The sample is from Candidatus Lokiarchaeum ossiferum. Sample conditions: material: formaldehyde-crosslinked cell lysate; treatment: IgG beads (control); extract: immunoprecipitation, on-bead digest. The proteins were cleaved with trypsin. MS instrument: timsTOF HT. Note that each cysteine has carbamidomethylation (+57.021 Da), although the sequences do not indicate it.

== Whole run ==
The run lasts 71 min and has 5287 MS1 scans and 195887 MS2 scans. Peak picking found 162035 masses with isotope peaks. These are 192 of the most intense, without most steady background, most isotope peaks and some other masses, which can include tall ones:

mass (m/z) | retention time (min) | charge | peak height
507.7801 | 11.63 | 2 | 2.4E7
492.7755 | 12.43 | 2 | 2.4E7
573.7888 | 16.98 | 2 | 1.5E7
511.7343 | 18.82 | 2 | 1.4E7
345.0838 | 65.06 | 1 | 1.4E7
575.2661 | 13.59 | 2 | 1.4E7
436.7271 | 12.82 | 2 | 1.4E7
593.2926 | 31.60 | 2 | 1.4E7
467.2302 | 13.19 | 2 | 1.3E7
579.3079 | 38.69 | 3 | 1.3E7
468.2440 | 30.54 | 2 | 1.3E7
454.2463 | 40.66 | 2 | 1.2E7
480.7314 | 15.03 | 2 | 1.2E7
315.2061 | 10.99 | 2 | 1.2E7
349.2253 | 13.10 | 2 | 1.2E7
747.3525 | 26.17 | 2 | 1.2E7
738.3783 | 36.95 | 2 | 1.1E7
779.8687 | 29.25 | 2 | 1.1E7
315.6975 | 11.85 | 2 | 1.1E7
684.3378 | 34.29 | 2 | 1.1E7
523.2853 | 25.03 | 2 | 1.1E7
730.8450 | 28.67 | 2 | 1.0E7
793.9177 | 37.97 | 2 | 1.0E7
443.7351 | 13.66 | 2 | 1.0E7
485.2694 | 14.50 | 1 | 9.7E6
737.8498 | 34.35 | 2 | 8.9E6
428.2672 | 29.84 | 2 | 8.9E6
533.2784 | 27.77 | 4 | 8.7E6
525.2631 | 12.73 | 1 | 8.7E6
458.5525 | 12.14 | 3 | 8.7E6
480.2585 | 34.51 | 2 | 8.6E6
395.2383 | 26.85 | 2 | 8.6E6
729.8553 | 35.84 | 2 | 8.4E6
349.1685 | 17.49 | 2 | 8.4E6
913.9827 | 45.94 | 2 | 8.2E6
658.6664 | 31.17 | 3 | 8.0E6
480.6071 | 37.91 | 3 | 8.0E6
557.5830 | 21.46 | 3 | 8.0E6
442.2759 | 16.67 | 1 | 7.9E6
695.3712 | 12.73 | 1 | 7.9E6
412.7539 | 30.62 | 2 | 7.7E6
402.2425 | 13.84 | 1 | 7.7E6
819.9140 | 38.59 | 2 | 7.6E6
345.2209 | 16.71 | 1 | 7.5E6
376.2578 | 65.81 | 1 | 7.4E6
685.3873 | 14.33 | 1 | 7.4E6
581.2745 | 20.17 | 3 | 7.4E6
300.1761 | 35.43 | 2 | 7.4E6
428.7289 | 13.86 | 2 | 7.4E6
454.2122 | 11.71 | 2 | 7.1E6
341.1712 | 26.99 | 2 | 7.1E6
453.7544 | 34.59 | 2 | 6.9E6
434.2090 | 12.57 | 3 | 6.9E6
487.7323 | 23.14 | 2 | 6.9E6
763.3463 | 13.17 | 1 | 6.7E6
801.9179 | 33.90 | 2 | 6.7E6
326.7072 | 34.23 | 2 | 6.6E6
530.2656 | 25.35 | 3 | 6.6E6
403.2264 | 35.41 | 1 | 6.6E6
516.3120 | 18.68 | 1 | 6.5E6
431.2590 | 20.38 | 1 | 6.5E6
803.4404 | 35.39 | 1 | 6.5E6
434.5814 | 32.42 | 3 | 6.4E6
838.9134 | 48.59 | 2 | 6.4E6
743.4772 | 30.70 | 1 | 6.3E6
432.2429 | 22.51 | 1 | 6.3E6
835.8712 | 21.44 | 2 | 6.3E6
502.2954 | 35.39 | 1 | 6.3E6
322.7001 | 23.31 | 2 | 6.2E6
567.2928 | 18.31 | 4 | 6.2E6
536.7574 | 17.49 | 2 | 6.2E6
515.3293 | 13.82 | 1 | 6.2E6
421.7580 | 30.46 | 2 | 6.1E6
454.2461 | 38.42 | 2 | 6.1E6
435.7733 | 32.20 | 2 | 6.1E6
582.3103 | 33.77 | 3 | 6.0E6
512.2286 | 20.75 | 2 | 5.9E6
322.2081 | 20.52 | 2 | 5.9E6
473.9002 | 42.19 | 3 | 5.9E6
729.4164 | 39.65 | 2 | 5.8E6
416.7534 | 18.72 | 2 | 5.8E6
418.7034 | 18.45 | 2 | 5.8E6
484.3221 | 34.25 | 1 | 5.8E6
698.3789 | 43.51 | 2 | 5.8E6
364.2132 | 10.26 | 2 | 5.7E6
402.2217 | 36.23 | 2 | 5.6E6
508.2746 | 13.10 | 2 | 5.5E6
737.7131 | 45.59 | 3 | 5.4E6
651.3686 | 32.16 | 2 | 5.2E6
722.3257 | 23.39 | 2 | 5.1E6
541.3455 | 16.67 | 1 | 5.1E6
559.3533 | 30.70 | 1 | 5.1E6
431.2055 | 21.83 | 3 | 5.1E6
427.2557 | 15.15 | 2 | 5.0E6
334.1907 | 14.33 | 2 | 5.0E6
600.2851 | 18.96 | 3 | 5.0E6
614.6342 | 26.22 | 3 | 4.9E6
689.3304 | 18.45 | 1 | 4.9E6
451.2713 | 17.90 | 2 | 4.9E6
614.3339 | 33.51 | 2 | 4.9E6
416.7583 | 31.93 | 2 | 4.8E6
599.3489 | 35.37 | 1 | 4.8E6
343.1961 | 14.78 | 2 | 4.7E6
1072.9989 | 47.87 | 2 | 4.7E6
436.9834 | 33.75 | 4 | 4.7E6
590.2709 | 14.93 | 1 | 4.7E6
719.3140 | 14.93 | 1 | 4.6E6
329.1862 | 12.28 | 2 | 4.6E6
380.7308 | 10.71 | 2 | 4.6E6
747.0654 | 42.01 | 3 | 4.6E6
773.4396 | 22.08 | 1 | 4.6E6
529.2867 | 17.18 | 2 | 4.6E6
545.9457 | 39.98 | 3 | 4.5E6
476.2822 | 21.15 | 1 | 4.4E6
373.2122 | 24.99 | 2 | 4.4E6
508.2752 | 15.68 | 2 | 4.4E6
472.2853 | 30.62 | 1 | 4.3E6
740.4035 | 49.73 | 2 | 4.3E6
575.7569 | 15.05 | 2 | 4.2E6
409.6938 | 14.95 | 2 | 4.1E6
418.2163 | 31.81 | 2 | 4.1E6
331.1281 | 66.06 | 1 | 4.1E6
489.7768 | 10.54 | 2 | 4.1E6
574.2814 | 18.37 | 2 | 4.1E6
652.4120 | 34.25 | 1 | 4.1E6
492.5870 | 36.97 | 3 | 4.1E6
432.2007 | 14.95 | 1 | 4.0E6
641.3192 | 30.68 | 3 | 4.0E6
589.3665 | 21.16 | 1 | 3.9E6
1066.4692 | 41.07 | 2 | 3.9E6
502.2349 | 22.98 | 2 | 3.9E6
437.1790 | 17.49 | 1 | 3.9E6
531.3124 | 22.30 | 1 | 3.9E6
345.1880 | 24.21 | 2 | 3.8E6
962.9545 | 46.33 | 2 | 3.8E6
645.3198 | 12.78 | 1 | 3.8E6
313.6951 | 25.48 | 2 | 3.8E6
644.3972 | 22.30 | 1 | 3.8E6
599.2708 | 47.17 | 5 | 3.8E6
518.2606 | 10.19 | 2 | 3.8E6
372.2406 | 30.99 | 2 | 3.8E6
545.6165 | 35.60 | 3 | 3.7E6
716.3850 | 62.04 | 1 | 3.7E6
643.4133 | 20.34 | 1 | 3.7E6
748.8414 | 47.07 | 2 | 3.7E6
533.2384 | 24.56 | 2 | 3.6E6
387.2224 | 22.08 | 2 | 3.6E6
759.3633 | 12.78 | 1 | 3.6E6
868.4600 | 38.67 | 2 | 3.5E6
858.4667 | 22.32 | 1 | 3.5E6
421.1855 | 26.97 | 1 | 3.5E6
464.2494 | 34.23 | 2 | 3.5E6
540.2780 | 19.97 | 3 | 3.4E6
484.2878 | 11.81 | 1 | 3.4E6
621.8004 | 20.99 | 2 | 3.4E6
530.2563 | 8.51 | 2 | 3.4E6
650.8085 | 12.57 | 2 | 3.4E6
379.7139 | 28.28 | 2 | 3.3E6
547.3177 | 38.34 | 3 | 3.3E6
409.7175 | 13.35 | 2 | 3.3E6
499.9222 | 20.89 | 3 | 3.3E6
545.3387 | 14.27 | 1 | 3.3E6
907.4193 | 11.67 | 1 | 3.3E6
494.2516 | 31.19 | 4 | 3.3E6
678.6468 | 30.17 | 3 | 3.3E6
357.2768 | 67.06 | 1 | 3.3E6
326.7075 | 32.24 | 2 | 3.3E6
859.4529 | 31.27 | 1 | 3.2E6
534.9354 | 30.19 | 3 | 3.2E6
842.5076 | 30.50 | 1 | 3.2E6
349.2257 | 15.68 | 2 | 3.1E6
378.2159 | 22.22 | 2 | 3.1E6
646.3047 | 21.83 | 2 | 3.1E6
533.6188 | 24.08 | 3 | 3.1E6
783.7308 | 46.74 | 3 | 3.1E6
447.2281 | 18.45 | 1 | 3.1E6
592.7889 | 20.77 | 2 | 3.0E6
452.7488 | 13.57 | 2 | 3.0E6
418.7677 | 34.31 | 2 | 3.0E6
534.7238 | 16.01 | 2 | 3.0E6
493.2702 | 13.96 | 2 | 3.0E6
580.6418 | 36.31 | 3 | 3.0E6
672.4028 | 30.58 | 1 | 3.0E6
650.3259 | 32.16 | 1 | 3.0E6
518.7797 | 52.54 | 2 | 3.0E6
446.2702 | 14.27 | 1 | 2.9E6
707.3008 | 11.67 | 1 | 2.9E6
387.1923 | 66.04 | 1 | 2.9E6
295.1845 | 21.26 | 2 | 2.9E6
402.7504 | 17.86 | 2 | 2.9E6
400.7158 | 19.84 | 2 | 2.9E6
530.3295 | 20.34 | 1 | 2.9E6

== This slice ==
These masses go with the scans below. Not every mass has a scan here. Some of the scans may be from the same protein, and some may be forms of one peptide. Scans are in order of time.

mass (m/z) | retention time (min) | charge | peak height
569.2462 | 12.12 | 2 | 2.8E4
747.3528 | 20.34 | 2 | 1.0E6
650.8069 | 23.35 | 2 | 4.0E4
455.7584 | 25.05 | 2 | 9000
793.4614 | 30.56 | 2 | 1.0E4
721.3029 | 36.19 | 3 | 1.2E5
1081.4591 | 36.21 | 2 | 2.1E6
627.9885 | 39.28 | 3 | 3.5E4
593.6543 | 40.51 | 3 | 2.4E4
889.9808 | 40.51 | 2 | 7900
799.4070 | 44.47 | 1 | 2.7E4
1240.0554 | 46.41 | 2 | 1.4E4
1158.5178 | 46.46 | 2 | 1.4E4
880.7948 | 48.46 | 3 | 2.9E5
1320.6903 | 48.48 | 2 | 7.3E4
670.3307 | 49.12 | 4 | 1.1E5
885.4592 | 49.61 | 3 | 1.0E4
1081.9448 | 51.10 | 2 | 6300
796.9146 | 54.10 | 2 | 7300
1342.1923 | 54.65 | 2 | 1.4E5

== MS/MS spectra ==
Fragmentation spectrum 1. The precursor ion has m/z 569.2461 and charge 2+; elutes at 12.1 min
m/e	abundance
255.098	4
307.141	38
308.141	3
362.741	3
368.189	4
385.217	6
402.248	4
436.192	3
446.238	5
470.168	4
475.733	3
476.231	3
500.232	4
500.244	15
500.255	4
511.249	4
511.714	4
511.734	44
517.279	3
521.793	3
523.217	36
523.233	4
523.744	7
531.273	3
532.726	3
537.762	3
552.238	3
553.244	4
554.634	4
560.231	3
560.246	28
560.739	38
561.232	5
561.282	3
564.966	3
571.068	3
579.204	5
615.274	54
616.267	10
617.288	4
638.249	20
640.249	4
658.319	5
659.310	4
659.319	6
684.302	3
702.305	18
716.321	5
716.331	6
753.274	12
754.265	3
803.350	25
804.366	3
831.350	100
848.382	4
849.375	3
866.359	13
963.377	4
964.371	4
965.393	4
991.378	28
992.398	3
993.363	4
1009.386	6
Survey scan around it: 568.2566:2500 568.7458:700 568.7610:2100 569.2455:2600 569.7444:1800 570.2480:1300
Likeliest peptide: DRIDDSECK
Confidence: 99%
Source protein: Acetate--CoA ligase (NEF87_005086, A0ABY6HZQ2)
Peaks accounted for:
- 307.141: y(2)
- 308.141: b(5) 2+
- 368.189: b(3)-NH3
- 385.217: b(3)
- 436.192: y(3)
- 500.244: b(4)
- 511.734: y(8) 2+
- 523.217: y(4)
- 560.246: precursor-H2O 2+
- 560.739: precursor-NH3 2+
- 615.274: b(5)
- 638.249: y(5)
- 684.302: b(6)-H2O
- 702.305: b(6)
- 753.274: y(6)
- 803.350: a(7)
- 831.350: b(7)
- 866.359: y(7)
- 991.378: b(8)

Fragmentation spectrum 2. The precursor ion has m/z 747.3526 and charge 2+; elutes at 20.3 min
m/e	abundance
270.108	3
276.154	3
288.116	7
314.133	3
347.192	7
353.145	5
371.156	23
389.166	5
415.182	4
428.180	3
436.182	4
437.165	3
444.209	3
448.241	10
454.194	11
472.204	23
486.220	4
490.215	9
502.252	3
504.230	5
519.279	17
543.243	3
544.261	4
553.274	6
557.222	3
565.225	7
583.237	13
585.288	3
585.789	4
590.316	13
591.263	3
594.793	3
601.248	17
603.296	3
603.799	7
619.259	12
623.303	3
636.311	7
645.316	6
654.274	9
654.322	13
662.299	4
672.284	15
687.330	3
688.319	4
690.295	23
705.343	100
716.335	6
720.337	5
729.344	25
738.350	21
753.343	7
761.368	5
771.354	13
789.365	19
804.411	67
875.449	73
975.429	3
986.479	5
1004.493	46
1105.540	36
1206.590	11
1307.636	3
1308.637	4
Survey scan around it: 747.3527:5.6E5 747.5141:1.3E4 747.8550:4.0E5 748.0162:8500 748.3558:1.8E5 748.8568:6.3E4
Likeliest peptide: GETTTEAVDAATAEK
Confidence: 99%
Source protein: Immunoglobulin G-binding protein G (spg, P06654, Streptococcus sp.), a common contaminant
Peaks accounted for:
- 270.108: b(3)-H2O
- 276.154: y(2)
- 288.116: b(3)
- 347.192: y(3)
- 371.156: b(4)-H2O
- 389.166: b(4)
- 415.182: int(EAVD)
- 448.241: y(4)
- 472.204: b(5)-H2O
- 490.215: b(5)
- 502.252: y(5)-NH3
- 519.279: y(5)
- 553.274: y(11) 2+
- 590.316: y(6)
- 591.263: a(6)
- 594.793: y(12)-H2O 2+
- 601.248: b(6)-H2O
- 603.799: y(12) 2+
- 619.259: b(6)
- 645.316: y(13)-H2O 2+
- 654.322: y(13) 2+
- 662.299: a(7)
- 672.284: b(7)-H2O
- 687.330: y(7)-H2O
- 688.319: y(7)-NH3
- 690.295: b(7)
- 705.343: y(7)
- 738.350: precursor-H2O 2+
- 761.368: a(8)
- 771.354: b(8)-H2O
- 789.365: b(8)
- 804.411: y(8)
- 875.449: y(9)
- 975.429: b(10)
- 986.479: y(10)-H2O
- 1004.493: y(10)
- 1105.540: y(11)
- 1206.590: y(12)
- 1307.636: y(13)
- 1308.637: y(13) iso1

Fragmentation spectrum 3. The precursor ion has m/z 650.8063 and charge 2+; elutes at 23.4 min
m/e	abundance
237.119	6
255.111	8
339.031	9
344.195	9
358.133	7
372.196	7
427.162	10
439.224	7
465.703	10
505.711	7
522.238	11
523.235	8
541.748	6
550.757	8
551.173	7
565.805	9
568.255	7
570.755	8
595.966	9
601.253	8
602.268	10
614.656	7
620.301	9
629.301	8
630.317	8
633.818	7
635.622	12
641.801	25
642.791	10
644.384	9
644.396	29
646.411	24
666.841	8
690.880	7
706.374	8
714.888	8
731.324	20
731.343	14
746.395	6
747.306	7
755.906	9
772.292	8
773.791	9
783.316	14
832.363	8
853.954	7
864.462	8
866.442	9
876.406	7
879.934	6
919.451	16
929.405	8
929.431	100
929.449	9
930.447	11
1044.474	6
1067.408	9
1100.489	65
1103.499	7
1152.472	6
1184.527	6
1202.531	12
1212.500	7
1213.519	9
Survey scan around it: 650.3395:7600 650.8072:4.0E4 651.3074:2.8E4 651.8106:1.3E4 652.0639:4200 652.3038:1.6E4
Likeliest peptide: VTGNPTYEYEK
Confidence: 99%
Source protein: Acetate--CoA ligase (NEF87_005086, A0ABY6HZQ2)
Peaks accounted for:
- 439.224: y(3)
- 522.238: y(8) 2+
- 541.748: y(9)-H2O 2+
- 550.757: y(9) 2+
- 568.255: y(4)
- 641.801: precursor-H2O 2+
- 731.324: y(5)
- 783.316: int(PTYEYE)
- 832.363: y(6)
- 929.431: y(7)
- 1100.489: y(9)
- 1184.527: y(10)-NH3

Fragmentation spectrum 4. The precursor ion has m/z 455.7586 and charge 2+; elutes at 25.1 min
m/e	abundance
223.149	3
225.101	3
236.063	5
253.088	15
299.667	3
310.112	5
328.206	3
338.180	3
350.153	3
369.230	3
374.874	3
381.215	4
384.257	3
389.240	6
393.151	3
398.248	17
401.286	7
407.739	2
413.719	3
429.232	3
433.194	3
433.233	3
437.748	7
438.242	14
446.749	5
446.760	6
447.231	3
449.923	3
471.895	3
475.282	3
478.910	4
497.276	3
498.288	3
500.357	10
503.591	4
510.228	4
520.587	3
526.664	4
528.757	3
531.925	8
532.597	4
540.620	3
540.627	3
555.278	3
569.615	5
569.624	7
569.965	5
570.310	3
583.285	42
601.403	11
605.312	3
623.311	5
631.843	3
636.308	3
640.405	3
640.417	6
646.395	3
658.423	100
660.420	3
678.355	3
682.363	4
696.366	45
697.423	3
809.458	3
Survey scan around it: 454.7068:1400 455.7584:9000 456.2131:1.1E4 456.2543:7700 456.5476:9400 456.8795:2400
Likeliest peptide: DHGTVLLR
Confidence: 99%
Source protein: Uncharacterized protein (NEF87_000840, A0ABY6HME3)
Peaks accounted for:
- 225.101: a(2)
- 253.088: b(2)
- 310.112: b(3)
- 384.257: y(3)-NH3
- 389.240: y(7)-H2O 2+
- 393.151: b(4)-H2O
- 398.248: y(7) 2+
- 401.286: y(3)
- 446.749: precursor-H2O 2+
- 500.357: y(4)
- 510.228: b(5)
- 601.403: y(5)
- 605.312: b(6)-H2O
- 623.311: b(6)
- 640.417: y(6)-H2O
- 658.423: y(6)

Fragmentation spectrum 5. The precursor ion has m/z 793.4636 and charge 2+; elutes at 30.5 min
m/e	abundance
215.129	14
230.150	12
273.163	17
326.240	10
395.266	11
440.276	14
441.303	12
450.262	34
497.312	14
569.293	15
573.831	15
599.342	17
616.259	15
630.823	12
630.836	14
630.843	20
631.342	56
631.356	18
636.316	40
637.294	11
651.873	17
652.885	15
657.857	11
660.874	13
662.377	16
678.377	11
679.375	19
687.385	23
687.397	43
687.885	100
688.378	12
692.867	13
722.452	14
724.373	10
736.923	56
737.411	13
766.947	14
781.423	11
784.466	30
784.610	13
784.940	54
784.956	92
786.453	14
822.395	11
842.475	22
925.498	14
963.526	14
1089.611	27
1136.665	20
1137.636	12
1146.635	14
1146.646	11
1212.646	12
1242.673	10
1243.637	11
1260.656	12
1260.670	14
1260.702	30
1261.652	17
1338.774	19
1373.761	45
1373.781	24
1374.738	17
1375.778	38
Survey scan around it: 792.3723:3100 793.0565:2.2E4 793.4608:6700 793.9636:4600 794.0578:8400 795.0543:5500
Likeliest peptide: none found

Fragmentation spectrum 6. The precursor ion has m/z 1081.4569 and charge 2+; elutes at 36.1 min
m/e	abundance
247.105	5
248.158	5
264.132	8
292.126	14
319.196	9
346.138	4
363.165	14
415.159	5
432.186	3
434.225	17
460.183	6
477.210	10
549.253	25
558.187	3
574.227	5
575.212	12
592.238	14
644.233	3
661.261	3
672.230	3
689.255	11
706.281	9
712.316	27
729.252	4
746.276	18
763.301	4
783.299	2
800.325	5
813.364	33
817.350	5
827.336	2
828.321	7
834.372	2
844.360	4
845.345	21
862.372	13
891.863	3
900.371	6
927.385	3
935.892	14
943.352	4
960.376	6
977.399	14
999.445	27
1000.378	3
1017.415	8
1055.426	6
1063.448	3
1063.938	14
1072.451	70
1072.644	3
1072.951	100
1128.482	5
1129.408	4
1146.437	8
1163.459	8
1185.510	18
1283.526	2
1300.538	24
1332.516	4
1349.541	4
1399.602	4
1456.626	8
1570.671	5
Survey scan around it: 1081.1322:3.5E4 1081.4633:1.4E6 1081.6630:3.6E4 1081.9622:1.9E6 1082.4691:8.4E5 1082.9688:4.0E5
Likeliest peptide: QYANDNGVDGEWTYDDATK
Confidence: 99%
Source protein: Immunoglobulin G-binding protein G (spg, P06654, Streptococcus sp.), a common contaminant
Peaks accounted for:
- 248.158: y(2)
- 264.132: a(2)
- 292.126: b(2)
- 319.196: y(3)
- 346.138: b(3)-NH3
- 363.165: b(3)
- 415.159: int(ANDN)
- 434.225: y(4)
- 460.183: b(4)-NH3
- 477.210: b(4)
- 549.253: y(5)
- 574.227: b(5)-H2O
- 575.212: b(5)-NH3
- 592.238: b(5)
- 689.255: b(6)-NH3
- 706.281: b(6)
- 712.316: y(6)
- 746.276: b(7)-NH3
- 763.301: b(7)
- 813.364: y(7)
- 834.372: a(8)
- 844.360: b(8)-H2O
- 845.345: b(8)-NH3
- 862.372: b(8)
- 891.863: y(16)-NH3 2+
- 900.371: y(16) 2+
- 927.385: y(17)-NH3 2+
- 935.892: y(17) 2+
- 960.376: b(9)-NH3
- 977.399: b(9)
- 999.445: y(8)
- 1017.415: y(18) 2+
- 1072.451: precursor-H2O 2+
- 1072.951: precursor-NH3 2+
- 1128.482: y(9)
- 1146.437: b(11)-NH3
- 1163.459: b(11)
- 1185.510: y(10)
- 1300.538: y(11)
- 1332.516: b(12)-NH3
- 1349.541: b(12)
- 1399.602: y(12)
- 1456.626: y(13)
- 1570.671: y(14)

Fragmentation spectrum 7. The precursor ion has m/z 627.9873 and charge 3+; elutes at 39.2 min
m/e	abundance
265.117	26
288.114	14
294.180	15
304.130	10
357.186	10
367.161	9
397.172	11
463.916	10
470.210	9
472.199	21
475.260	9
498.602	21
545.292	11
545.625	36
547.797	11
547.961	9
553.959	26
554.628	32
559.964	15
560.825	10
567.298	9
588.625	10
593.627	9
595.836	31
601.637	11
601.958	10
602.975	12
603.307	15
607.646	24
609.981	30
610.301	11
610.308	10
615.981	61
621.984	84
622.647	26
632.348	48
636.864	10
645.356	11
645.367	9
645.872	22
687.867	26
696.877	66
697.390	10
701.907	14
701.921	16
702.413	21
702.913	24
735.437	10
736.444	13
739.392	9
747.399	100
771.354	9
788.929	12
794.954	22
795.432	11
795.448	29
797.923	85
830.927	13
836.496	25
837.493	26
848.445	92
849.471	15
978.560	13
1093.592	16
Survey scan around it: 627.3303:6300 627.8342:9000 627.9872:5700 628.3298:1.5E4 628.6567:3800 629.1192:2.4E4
Compared with scan 2, this peptide measures about 388.25 Da heavier. Shared peaks include scan 2's b(3). Shifted by that mass, divided by the ion's charge: scan 2's y(3) to 735.437 (y(6) here), y(4) to 836.496 (y(7) here), y(6) to 978.560 (y(9) here), y(7) to 1093.592 (y(10) here), y(11) 2+ to 747.399 (y(14) 2+ here).
Likeliest peptide: GETTTEAVDAATAEK(me)VFK
Confidence: 50%
Also possible: GETTTEAVDAATAE(me)KVFK, probability 35%
The doubt is over which residue is modified.
Source protein: Immunoglobulin G-binding protein G (spg, P06654, Streptococcus sp.), a common contaminant
Fragments explained for the first candidate:
- 288.114: b(3)
- 294.180: y(2)
- 472.199: b(5)-H2O
- 621.984: precursor-H2O 3+
- 632.348: y(12) 2+
- 687.867: y(13)-H2O 2+
- 696.877: y(13) 2+
- 735.437: y(6)
- 747.399: y(14) 2+
- 771.354: b(8)-H2O
- 788.929: y(15)-H2O 2+
- 797.923: y(15) 2+
- 836.496: y(7)
- 837.493: y(7) iso1
- 848.445: y(16) 2+
- 978.560: y(9)
- 1093.592: y(10)

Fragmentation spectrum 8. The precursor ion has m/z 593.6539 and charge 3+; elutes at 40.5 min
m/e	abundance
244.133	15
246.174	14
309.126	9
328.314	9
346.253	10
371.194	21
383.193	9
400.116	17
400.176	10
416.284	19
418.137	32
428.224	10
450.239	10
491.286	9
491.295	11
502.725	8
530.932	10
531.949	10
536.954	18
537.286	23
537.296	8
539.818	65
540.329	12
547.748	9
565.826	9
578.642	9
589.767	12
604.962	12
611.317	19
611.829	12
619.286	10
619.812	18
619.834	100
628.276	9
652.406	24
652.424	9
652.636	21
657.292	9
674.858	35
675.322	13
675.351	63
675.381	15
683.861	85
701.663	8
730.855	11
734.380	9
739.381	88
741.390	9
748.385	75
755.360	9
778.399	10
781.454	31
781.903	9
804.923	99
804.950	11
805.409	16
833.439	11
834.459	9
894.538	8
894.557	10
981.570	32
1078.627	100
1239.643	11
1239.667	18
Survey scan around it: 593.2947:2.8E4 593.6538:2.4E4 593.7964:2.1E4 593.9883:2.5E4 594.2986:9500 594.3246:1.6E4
Likeliest peptide: GIIEQCPSIEHVAVVK
Confidence: 99%
Source protein: Acetate--CoA ligase (NEF87_005086, A0ABY6HZQ2)
Peaks accounted for:
- 371.194: int(IEQ)
- 416.284: y(4)
- 418.137: int(EQC)
- 491.286: y(9) 2+
- 536.954: y(14) 3+
- 537.286: y(14) 3+ iso1
- 539.818: y(10) 2+
- 611.317: y(11)-NH3 2+
- 619.834: y(11) 2+
- 652.406: y(6)
- 674.858: y(12)-H2O 2+
- 675.351: y(12)-NH3 2+
- 683.861: y(12) 2+
- 739.381: y(13)-H2O 2+
- 748.385: y(13) 2+
- 781.454: y(7)
- 804.923: y(14) 2+
- 894.538: y(8)
- 981.570: y(9)
- 1078.627: y(10)

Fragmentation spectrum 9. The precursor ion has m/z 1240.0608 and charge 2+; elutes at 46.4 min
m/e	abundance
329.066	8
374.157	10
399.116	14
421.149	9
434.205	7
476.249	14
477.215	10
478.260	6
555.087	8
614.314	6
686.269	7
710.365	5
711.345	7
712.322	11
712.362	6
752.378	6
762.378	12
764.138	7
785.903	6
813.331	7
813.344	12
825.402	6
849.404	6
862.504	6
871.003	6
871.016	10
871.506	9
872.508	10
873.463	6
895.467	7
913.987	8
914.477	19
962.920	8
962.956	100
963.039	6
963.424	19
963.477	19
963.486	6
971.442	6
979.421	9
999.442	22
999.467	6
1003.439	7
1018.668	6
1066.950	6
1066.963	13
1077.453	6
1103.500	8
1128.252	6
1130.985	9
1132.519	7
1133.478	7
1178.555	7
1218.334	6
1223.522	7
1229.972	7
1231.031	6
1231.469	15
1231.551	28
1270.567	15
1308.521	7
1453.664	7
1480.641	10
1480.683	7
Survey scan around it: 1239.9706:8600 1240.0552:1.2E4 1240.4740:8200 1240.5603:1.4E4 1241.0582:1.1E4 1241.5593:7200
Likeliest peptide: AFKQ(deam)YANDNGVDGVWTYDDATK
Confidence: 50%
Also possible: AFKQYANDN(deam)GVDGVWTYDDATK, probability 5%
The doubt is over which residue is modified.
Source protein: Immunoglobulin G-binding protein G (spg, P06654, Streptococcus sp.), a common contaminant, if the peptide is right
Fragments explained for the first candidate:
- 476.249: b(4)
- 710.365: b(6)
- 712.322: y(6)
- 999.442: y(8)
- 1066.950: y(19) 2+
- 1130.985: y(20) 2+
- 1231.031: precursor-H2O 2+
- 1231.551: precursor-NH3 2+
- 1270.567: y(11)
- 1480.683: b(14)

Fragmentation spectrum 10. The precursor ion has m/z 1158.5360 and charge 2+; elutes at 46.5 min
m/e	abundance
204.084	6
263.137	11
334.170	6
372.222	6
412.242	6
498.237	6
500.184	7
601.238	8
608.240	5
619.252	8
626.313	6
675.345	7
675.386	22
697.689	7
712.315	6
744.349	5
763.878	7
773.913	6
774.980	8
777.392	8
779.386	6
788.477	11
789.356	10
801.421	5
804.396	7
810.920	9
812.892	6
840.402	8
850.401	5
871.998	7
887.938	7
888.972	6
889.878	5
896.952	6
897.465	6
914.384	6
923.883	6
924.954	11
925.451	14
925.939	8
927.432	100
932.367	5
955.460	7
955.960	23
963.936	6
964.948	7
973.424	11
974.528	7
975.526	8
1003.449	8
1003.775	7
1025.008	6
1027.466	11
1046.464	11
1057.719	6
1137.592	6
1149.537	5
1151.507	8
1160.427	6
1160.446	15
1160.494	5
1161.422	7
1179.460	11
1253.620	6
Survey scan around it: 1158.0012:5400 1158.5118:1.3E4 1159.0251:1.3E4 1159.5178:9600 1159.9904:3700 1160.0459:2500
Likeliest peptide: VYASDADDQVDYGEIGFVQPK
Confidence: 90%
Source protein: Uncharacterized protein (NEF87_001327, A0ABY6HQ80)
Peaks accounted for:
- 263.137: b(2)
- 334.170: b(3)
- 372.222: y(3)
- 675.386: y(6)
- 788.477: y(7)
- 974.528: y(9)
- 975.526: y(9) iso1
- 1027.466: y(19) 2+
- 1137.592: y(10)
- 1149.537: precursor-H2O 2+
- 1179.460: b(11)

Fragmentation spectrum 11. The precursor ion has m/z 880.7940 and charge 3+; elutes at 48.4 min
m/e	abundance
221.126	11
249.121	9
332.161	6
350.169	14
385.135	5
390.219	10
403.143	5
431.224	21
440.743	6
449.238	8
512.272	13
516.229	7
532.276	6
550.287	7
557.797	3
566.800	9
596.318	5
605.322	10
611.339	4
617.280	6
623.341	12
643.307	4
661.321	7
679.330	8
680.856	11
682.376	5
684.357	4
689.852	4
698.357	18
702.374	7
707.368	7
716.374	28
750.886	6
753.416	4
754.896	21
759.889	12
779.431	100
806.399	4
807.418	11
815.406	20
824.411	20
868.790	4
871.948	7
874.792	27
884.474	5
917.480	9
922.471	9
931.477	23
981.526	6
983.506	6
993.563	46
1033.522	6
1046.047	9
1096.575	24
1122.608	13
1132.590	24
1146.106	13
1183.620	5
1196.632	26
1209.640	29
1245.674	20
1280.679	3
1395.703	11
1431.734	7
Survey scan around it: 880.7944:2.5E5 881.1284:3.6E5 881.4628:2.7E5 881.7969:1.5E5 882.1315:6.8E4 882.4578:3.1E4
Likeliest peptide: TFTVTEKPEVIDASELTPAVTTYK
Confidence: 99%
Source protein: Immunoglobulin G-binding protein G (spg, P06654, Streptococcus sp.), a common contaminant
Peaks accounted for:
- 221.126: a(2)
- 249.121: b(2)
- 332.161: b(3)-H2O
- 350.169: b(3)
- 390.219: y(7) 2+
- 440.743: y(8) 2+
- 449.238: b(4)
- 512.272: y(4)
- 532.276: b(5)-H2O
- 550.287: b(5)
- 557.797: b(10)-H2O 2+
- 566.800: b(10) 2+
- 596.318: y(11)-H2O 2+
- 605.322: y(11) 2+
- 611.339: y(5)
- 623.341: b(11) 2+
- 661.321: b(6)-H2O
- 679.330: b(6)
- 680.856: b(12) 2+
- 682.376: y(6)
- 698.357: y(13) 2+
- 707.368: b(13)-H2O 2+
- 716.374: b(13) 2+
- 750.886: b(14)-H2O 2+
- 754.896: y(14) 2+
- 759.889: b(14) 2+
- 779.431: y(7)
- 807.418: b(7)
- 815.406: b(15)-H2O 2+
- 824.411: b(15) 2+
- 871.948: b(16)-H2O 2+
- 874.792: precursor-H2O 3+
- 917.480: y(17) 2+
- 922.471: b(17)-H2O 2+
- 931.477: b(17) 2+
- 981.526: y(18) 2+
- 993.563: y(9)
- 1033.522: b(9)
- 1046.047: y(19) 2+
- 1096.575: y(20) 2+
- 1122.608: y(10)
- 1132.590: b(10)
- 1146.106: y(21) 2+
- 1196.632: y(22) 2+
- 1209.640: y(11)
- 1245.674: b(11)
- 1280.679: y(12)
- 1395.703: y(13)
- 1431.734: b(13)

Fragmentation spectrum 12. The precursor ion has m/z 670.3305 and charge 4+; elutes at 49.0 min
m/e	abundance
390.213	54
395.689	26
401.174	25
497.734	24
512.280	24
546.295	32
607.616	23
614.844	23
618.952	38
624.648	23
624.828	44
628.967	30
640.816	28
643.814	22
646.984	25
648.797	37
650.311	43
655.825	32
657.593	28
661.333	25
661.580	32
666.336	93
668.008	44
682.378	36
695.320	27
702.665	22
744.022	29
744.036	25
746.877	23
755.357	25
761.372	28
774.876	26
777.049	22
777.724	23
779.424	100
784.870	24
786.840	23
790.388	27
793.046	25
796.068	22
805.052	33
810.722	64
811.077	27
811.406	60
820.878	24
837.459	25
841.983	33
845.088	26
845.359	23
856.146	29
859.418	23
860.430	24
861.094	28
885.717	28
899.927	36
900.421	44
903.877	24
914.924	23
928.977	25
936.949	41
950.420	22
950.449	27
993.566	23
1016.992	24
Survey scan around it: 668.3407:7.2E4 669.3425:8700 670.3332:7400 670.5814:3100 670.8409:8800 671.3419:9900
Likeliest peptide: TFTVTEKPEVIDASELTPAVTTYK and a calcium ion in place of two protons (+37.947 Da), position not fixed by the fragments
Confidence: 40%
Source protein: Immunoglobulin G-binding protein G (spg, P06654, Streptococcus sp.), a common contaminant, if the peptide is right
Peaks accounted for:
- 390.213: y(7) 2+
- 512.280: y(4)
- 682.378: y(6)
- 744.036: y(20) 3+
- 777.049: y(21) 3+
- 779.424: y(7)
- 810.722: y(22) 3+
- 845.359: b(7)
- 860.430: y(16)-NH3 2+
- 899.927: b(16) 2+
- 900.421: b(16) 2+ iso1
- 950.449: b(17) 2+
- 993.566: y(9)

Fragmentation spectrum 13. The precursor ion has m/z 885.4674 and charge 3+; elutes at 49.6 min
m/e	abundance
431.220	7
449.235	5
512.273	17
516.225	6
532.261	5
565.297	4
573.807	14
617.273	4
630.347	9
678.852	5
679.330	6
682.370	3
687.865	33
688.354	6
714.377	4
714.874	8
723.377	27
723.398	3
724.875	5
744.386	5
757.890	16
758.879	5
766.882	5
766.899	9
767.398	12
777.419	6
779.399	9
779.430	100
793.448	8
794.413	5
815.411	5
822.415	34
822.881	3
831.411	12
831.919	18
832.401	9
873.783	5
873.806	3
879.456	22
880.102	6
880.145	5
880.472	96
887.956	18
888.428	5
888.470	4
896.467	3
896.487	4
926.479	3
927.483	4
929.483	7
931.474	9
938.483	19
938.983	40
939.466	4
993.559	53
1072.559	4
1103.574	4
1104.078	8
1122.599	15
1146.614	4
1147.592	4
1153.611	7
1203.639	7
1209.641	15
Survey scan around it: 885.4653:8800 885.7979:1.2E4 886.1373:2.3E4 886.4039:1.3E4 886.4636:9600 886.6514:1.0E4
Compared with scan 11, this peptide measures about 14.02 Da heavier. Recurring here: that scan's b(4), b(6), y(4), y(6), y(7), y(9), y(10) and y(11). Shifted by that mass, divided by the ion's charge: scan 11's b(10) to 1146.614, b(10) 2+ to 573.807, b(11) 2+ to 630.347, b(12) 2+ to 687.865, b(13) 2+ to 723.377.
Likeliest peptide: TFTVTEK(me)PEVIDASELTPAVTTYK
Confidence: 50%
Also possible: TFTVTEKPE(me)VIDASELTPAVTTYK, probability 35%
The doubt is over which residue is modified.
Source protein: Immunoglobulin G-binding protein G (spg, P06654, Streptococcus sp.), a common contaminant
Fragments explained for the first candidate:
- 449.235: b(4)
- 512.273: y(4)
- 565.297: b(10)-NH3 2+
- 573.807: b(10) 2+
- 630.347: b(11) 2+
- 678.852: b(12)-H2O 2+
- 679.330: b(6)
- 682.370: y(6)
- 687.865: b(12) 2+
- 714.377: b(13)-H2O 2+
- 714.874: b(13)-NH3 2+
- 723.377: b(13) 2+
- 757.890: b(14)-H2O 2+
- 766.899: b(14) 2+
- 767.398: b(14) 2+ iso1
- 779.430: y(7)
- 822.415: b(15)-H2O 2+
- 831.411: b(15) 2+
- 831.919: b(15) 2+ iso1
- 879.456: precursor-H2O 3+
- 880.472: y(8)
- 887.956: b(16) 2+
- 929.483: b(17)-H2O 2+
- 938.483: b(17) 2+
- 938.983: b(17) 2+ iso1
- 993.559: y(9)
- 1103.574: y(20) 2+
- 1104.078: y(20) 2+ iso1
- 1122.599: y(10)
- 1146.614: b(10)
- 1203.639: y(22) 2+
- 1209.641: y(11)

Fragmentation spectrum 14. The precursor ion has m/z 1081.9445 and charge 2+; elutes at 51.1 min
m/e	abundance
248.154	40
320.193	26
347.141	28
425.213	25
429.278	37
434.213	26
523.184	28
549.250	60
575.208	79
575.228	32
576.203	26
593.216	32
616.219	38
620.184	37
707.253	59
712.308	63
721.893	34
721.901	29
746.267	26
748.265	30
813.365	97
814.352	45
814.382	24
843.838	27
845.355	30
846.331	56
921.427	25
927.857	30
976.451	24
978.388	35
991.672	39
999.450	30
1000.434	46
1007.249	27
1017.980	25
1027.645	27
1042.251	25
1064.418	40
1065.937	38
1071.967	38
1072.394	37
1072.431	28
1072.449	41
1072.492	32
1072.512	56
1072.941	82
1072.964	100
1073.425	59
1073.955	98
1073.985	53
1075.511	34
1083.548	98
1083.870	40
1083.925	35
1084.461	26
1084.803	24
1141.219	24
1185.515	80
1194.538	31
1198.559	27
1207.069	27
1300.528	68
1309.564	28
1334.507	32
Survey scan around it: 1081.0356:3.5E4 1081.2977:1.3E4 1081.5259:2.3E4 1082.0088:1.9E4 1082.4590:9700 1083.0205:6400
Likeliest peptide: QYANDN(deam)GVDGEWTYDDATK
Confidence: 35%
Also possible: QYAN(deam)DNGVDGEWTYDDATK, probability 25%; Q(deam)YANDNGVDGEWTYDDATK, probability 25%
The doubt is over which residue is modified.
Source protein: Immunoglobulin G-binding protein G (spg, P06654, Streptococcus sp.), a common contaminant
Fragments explained for the first candidate:
- 549.250: y(5)
- 575.208: b(5)-NH3
- 707.253: b(6)
- 712.308: y(6)
- 746.267: b(7)-H2O
- 813.365: y(7)
- 843.838: y(15) 2+
- 845.355: b(8)-H2O
- 846.331: b(8)-NH3
- 927.857: y(17)-NH3 2+
- 978.388: b(9)
- 999.450: y(8)
- 1072.941: precursor-H2O 2+
- 1073.425: precursor-NH3 2+
- 1185.515: y(10)
- 1300.528: y(11)

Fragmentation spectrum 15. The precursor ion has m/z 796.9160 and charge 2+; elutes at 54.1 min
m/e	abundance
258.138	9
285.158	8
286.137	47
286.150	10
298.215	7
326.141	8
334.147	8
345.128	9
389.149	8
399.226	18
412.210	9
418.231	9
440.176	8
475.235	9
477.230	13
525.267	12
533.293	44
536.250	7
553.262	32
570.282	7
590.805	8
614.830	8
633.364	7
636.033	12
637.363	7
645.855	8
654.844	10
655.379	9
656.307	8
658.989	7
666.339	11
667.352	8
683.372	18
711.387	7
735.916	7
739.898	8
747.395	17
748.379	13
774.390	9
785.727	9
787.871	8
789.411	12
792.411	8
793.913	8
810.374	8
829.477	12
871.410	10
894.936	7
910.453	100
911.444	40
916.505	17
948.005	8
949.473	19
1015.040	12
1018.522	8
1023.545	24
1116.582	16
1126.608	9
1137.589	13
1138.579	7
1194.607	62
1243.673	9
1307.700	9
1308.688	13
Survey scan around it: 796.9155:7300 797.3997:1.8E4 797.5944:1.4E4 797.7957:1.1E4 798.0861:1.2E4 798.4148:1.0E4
Likeliest peptide: DGLLGNIYDVGTEVK
Confidence: 99%
Source protein: Uncharacterized protein (NEF87_000840, A0ABY6HME3)
Peaks accounted for:
- 285.158: int(LGN)
- 286.137: b(3)
- 399.226: b(4)
- 533.293: y(5)
- 553.262: b(6)-NH3
- 570.282: b(6)
- 655.379: a(7)
- 666.339: b(7)-NH3
- 683.372: b(7)
- 747.395: y(7)
- 910.453: y(8)
- 1023.545: y(9)
- 1137.589: y(10)
- 1194.607: y(11)
- 1307.700: y(12)

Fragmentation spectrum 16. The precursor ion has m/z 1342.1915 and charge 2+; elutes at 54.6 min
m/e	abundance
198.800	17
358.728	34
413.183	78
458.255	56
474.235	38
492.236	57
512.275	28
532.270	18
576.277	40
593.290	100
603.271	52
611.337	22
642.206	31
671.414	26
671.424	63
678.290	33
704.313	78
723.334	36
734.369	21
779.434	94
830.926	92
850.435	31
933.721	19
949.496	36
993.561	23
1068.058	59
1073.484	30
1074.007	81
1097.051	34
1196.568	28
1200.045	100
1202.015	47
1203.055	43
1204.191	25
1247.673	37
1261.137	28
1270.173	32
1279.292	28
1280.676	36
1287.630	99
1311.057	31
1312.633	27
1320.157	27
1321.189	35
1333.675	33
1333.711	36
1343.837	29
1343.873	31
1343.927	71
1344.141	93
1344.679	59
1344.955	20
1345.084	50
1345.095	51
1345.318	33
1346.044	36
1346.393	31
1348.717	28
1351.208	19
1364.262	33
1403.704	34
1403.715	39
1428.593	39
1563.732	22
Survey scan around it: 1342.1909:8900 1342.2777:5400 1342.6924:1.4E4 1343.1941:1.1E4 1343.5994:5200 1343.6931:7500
Likeliest peptide: (carb)-TFTVTEKPEVIDASELTPAVTTYK
Confidence: 35%
Source protein: Immunoglobulin G-binding protein G (spg, P06654, Streptococcus sp.), a common contaminant, if the peptide is right
Peaks accounted for:
- 474.235: b(4)-H2O
- 492.236: b(4)
- 512.275: y(4)
- 593.290: b(5)
- 611.337: y(5)
- 704.313: b(6)-H2O
- 779.434: y(7)
- 850.435: b(7)
- 993.561: y(9)
- 1261.137: y(23)-H2O 2+
- 1270.173: y(23) 2+
- 1280.676: y(12)
- 1333.675: precursor-NH3 2+
- 1403.704: b(12)

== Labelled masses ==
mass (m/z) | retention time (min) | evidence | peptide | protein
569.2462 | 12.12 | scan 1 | DRIDDSECK | Acetate--CoA ligase (A0ABY6HZQ2)
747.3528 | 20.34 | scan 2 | GETTTEAVDAATAEK | spg of Streptococcus sp., a contaminant
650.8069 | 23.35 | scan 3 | VTGNPTYEYEK | Acetate--CoA ligase (A0ABY6HZQ2)
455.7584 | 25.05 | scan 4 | DHGTVLLR | Uncharacterized protein (A0ABY6HME3)
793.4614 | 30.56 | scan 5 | unassigned | -
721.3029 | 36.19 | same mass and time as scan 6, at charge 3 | QYANDNGVDGEWTYDDATK | spg of Streptococcus sp., a contaminant
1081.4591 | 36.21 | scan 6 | QYANDNGVDGEWTYDDATK | spg of Streptococcus sp., a contaminant
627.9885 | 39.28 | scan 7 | GETTTEAVDAATAEK(me)VFK (site uncertain) | spg of Streptococcus sp., a contaminant
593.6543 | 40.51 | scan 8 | GIIEQCPSIEHVAVVK | Acetate--CoA ligase (A0ABY6HZQ2)
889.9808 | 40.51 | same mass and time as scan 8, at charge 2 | GIIEQCPSIEHVAVVK | Acetate--CoA ligase (A0ABY6HZQ2)
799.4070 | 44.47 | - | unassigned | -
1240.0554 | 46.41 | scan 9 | AFKQ(deam)YANDNGVDGVWTYDDATK (uncertain) | spg of Streptococcus sp., a contaminant, if the peptide is right
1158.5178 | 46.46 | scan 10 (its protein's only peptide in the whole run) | VYASDADDQVDYGEIGFVQPK | Uncharacterized protein (A0ABY6HQ80) (rests on one peptide)
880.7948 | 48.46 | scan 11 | TFTVTEKPEVIDASELTPAVTTYK | spg of Streptococcus sp., a contaminant
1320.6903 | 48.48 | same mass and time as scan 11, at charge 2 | TFTVTEKPEVIDASELTPAVTTYK | spg of Streptococcus sp., a contaminant
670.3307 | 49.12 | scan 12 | TFTVTEKPEVIDASELTPAVTTYK with a calcium ion in place of two protons (+37.947 Da) (unlocalised) (only a guess) | spg of Streptococcus sp., a contaminant, if the peptide is right
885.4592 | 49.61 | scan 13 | TFTVTEK(me)PEVIDASELTPAVTTYK (site uncertain) | spg of Streptococcus sp., a contaminant
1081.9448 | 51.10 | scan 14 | QYANDN(deam)GVDGEWTYDDATK (site uncertain) | spg of Streptococcus sp., a contaminant
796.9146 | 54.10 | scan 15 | DGLLGNIYDVGTEVK | Uncharacterized protein (A0ABY6HME3)
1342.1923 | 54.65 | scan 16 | (carb)-TFTVTEKPEVIDASELTPAVTTYK (only a guess) | spg of Streptococcus sp., a contaminant, if the peptide is right

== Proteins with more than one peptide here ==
- Scans 1, 3 and 8: 3 peptides of Acetate--CoA ligase (NEF87_005086, A0ABY6HZQ2). These scans cover residues 178-186 and 209-235 of its 672 residues.
- Scans 2, 6, 7, 11, 13 and 14: 4 peptides of Immunoglobulin G-binding protein G (spg, P06654, Streptococcus sp.), a common contaminant. These scans cover residues 240-300 of its 448 residues. Scans 9, 12 and 16 may belong here too.
- Scans 4 and 15: 2 peptides of Uncharacterized protein (NEF87_000840, A0ABY6HME3). These scans cover residues 113-127 and 277-284 of its 462 residues.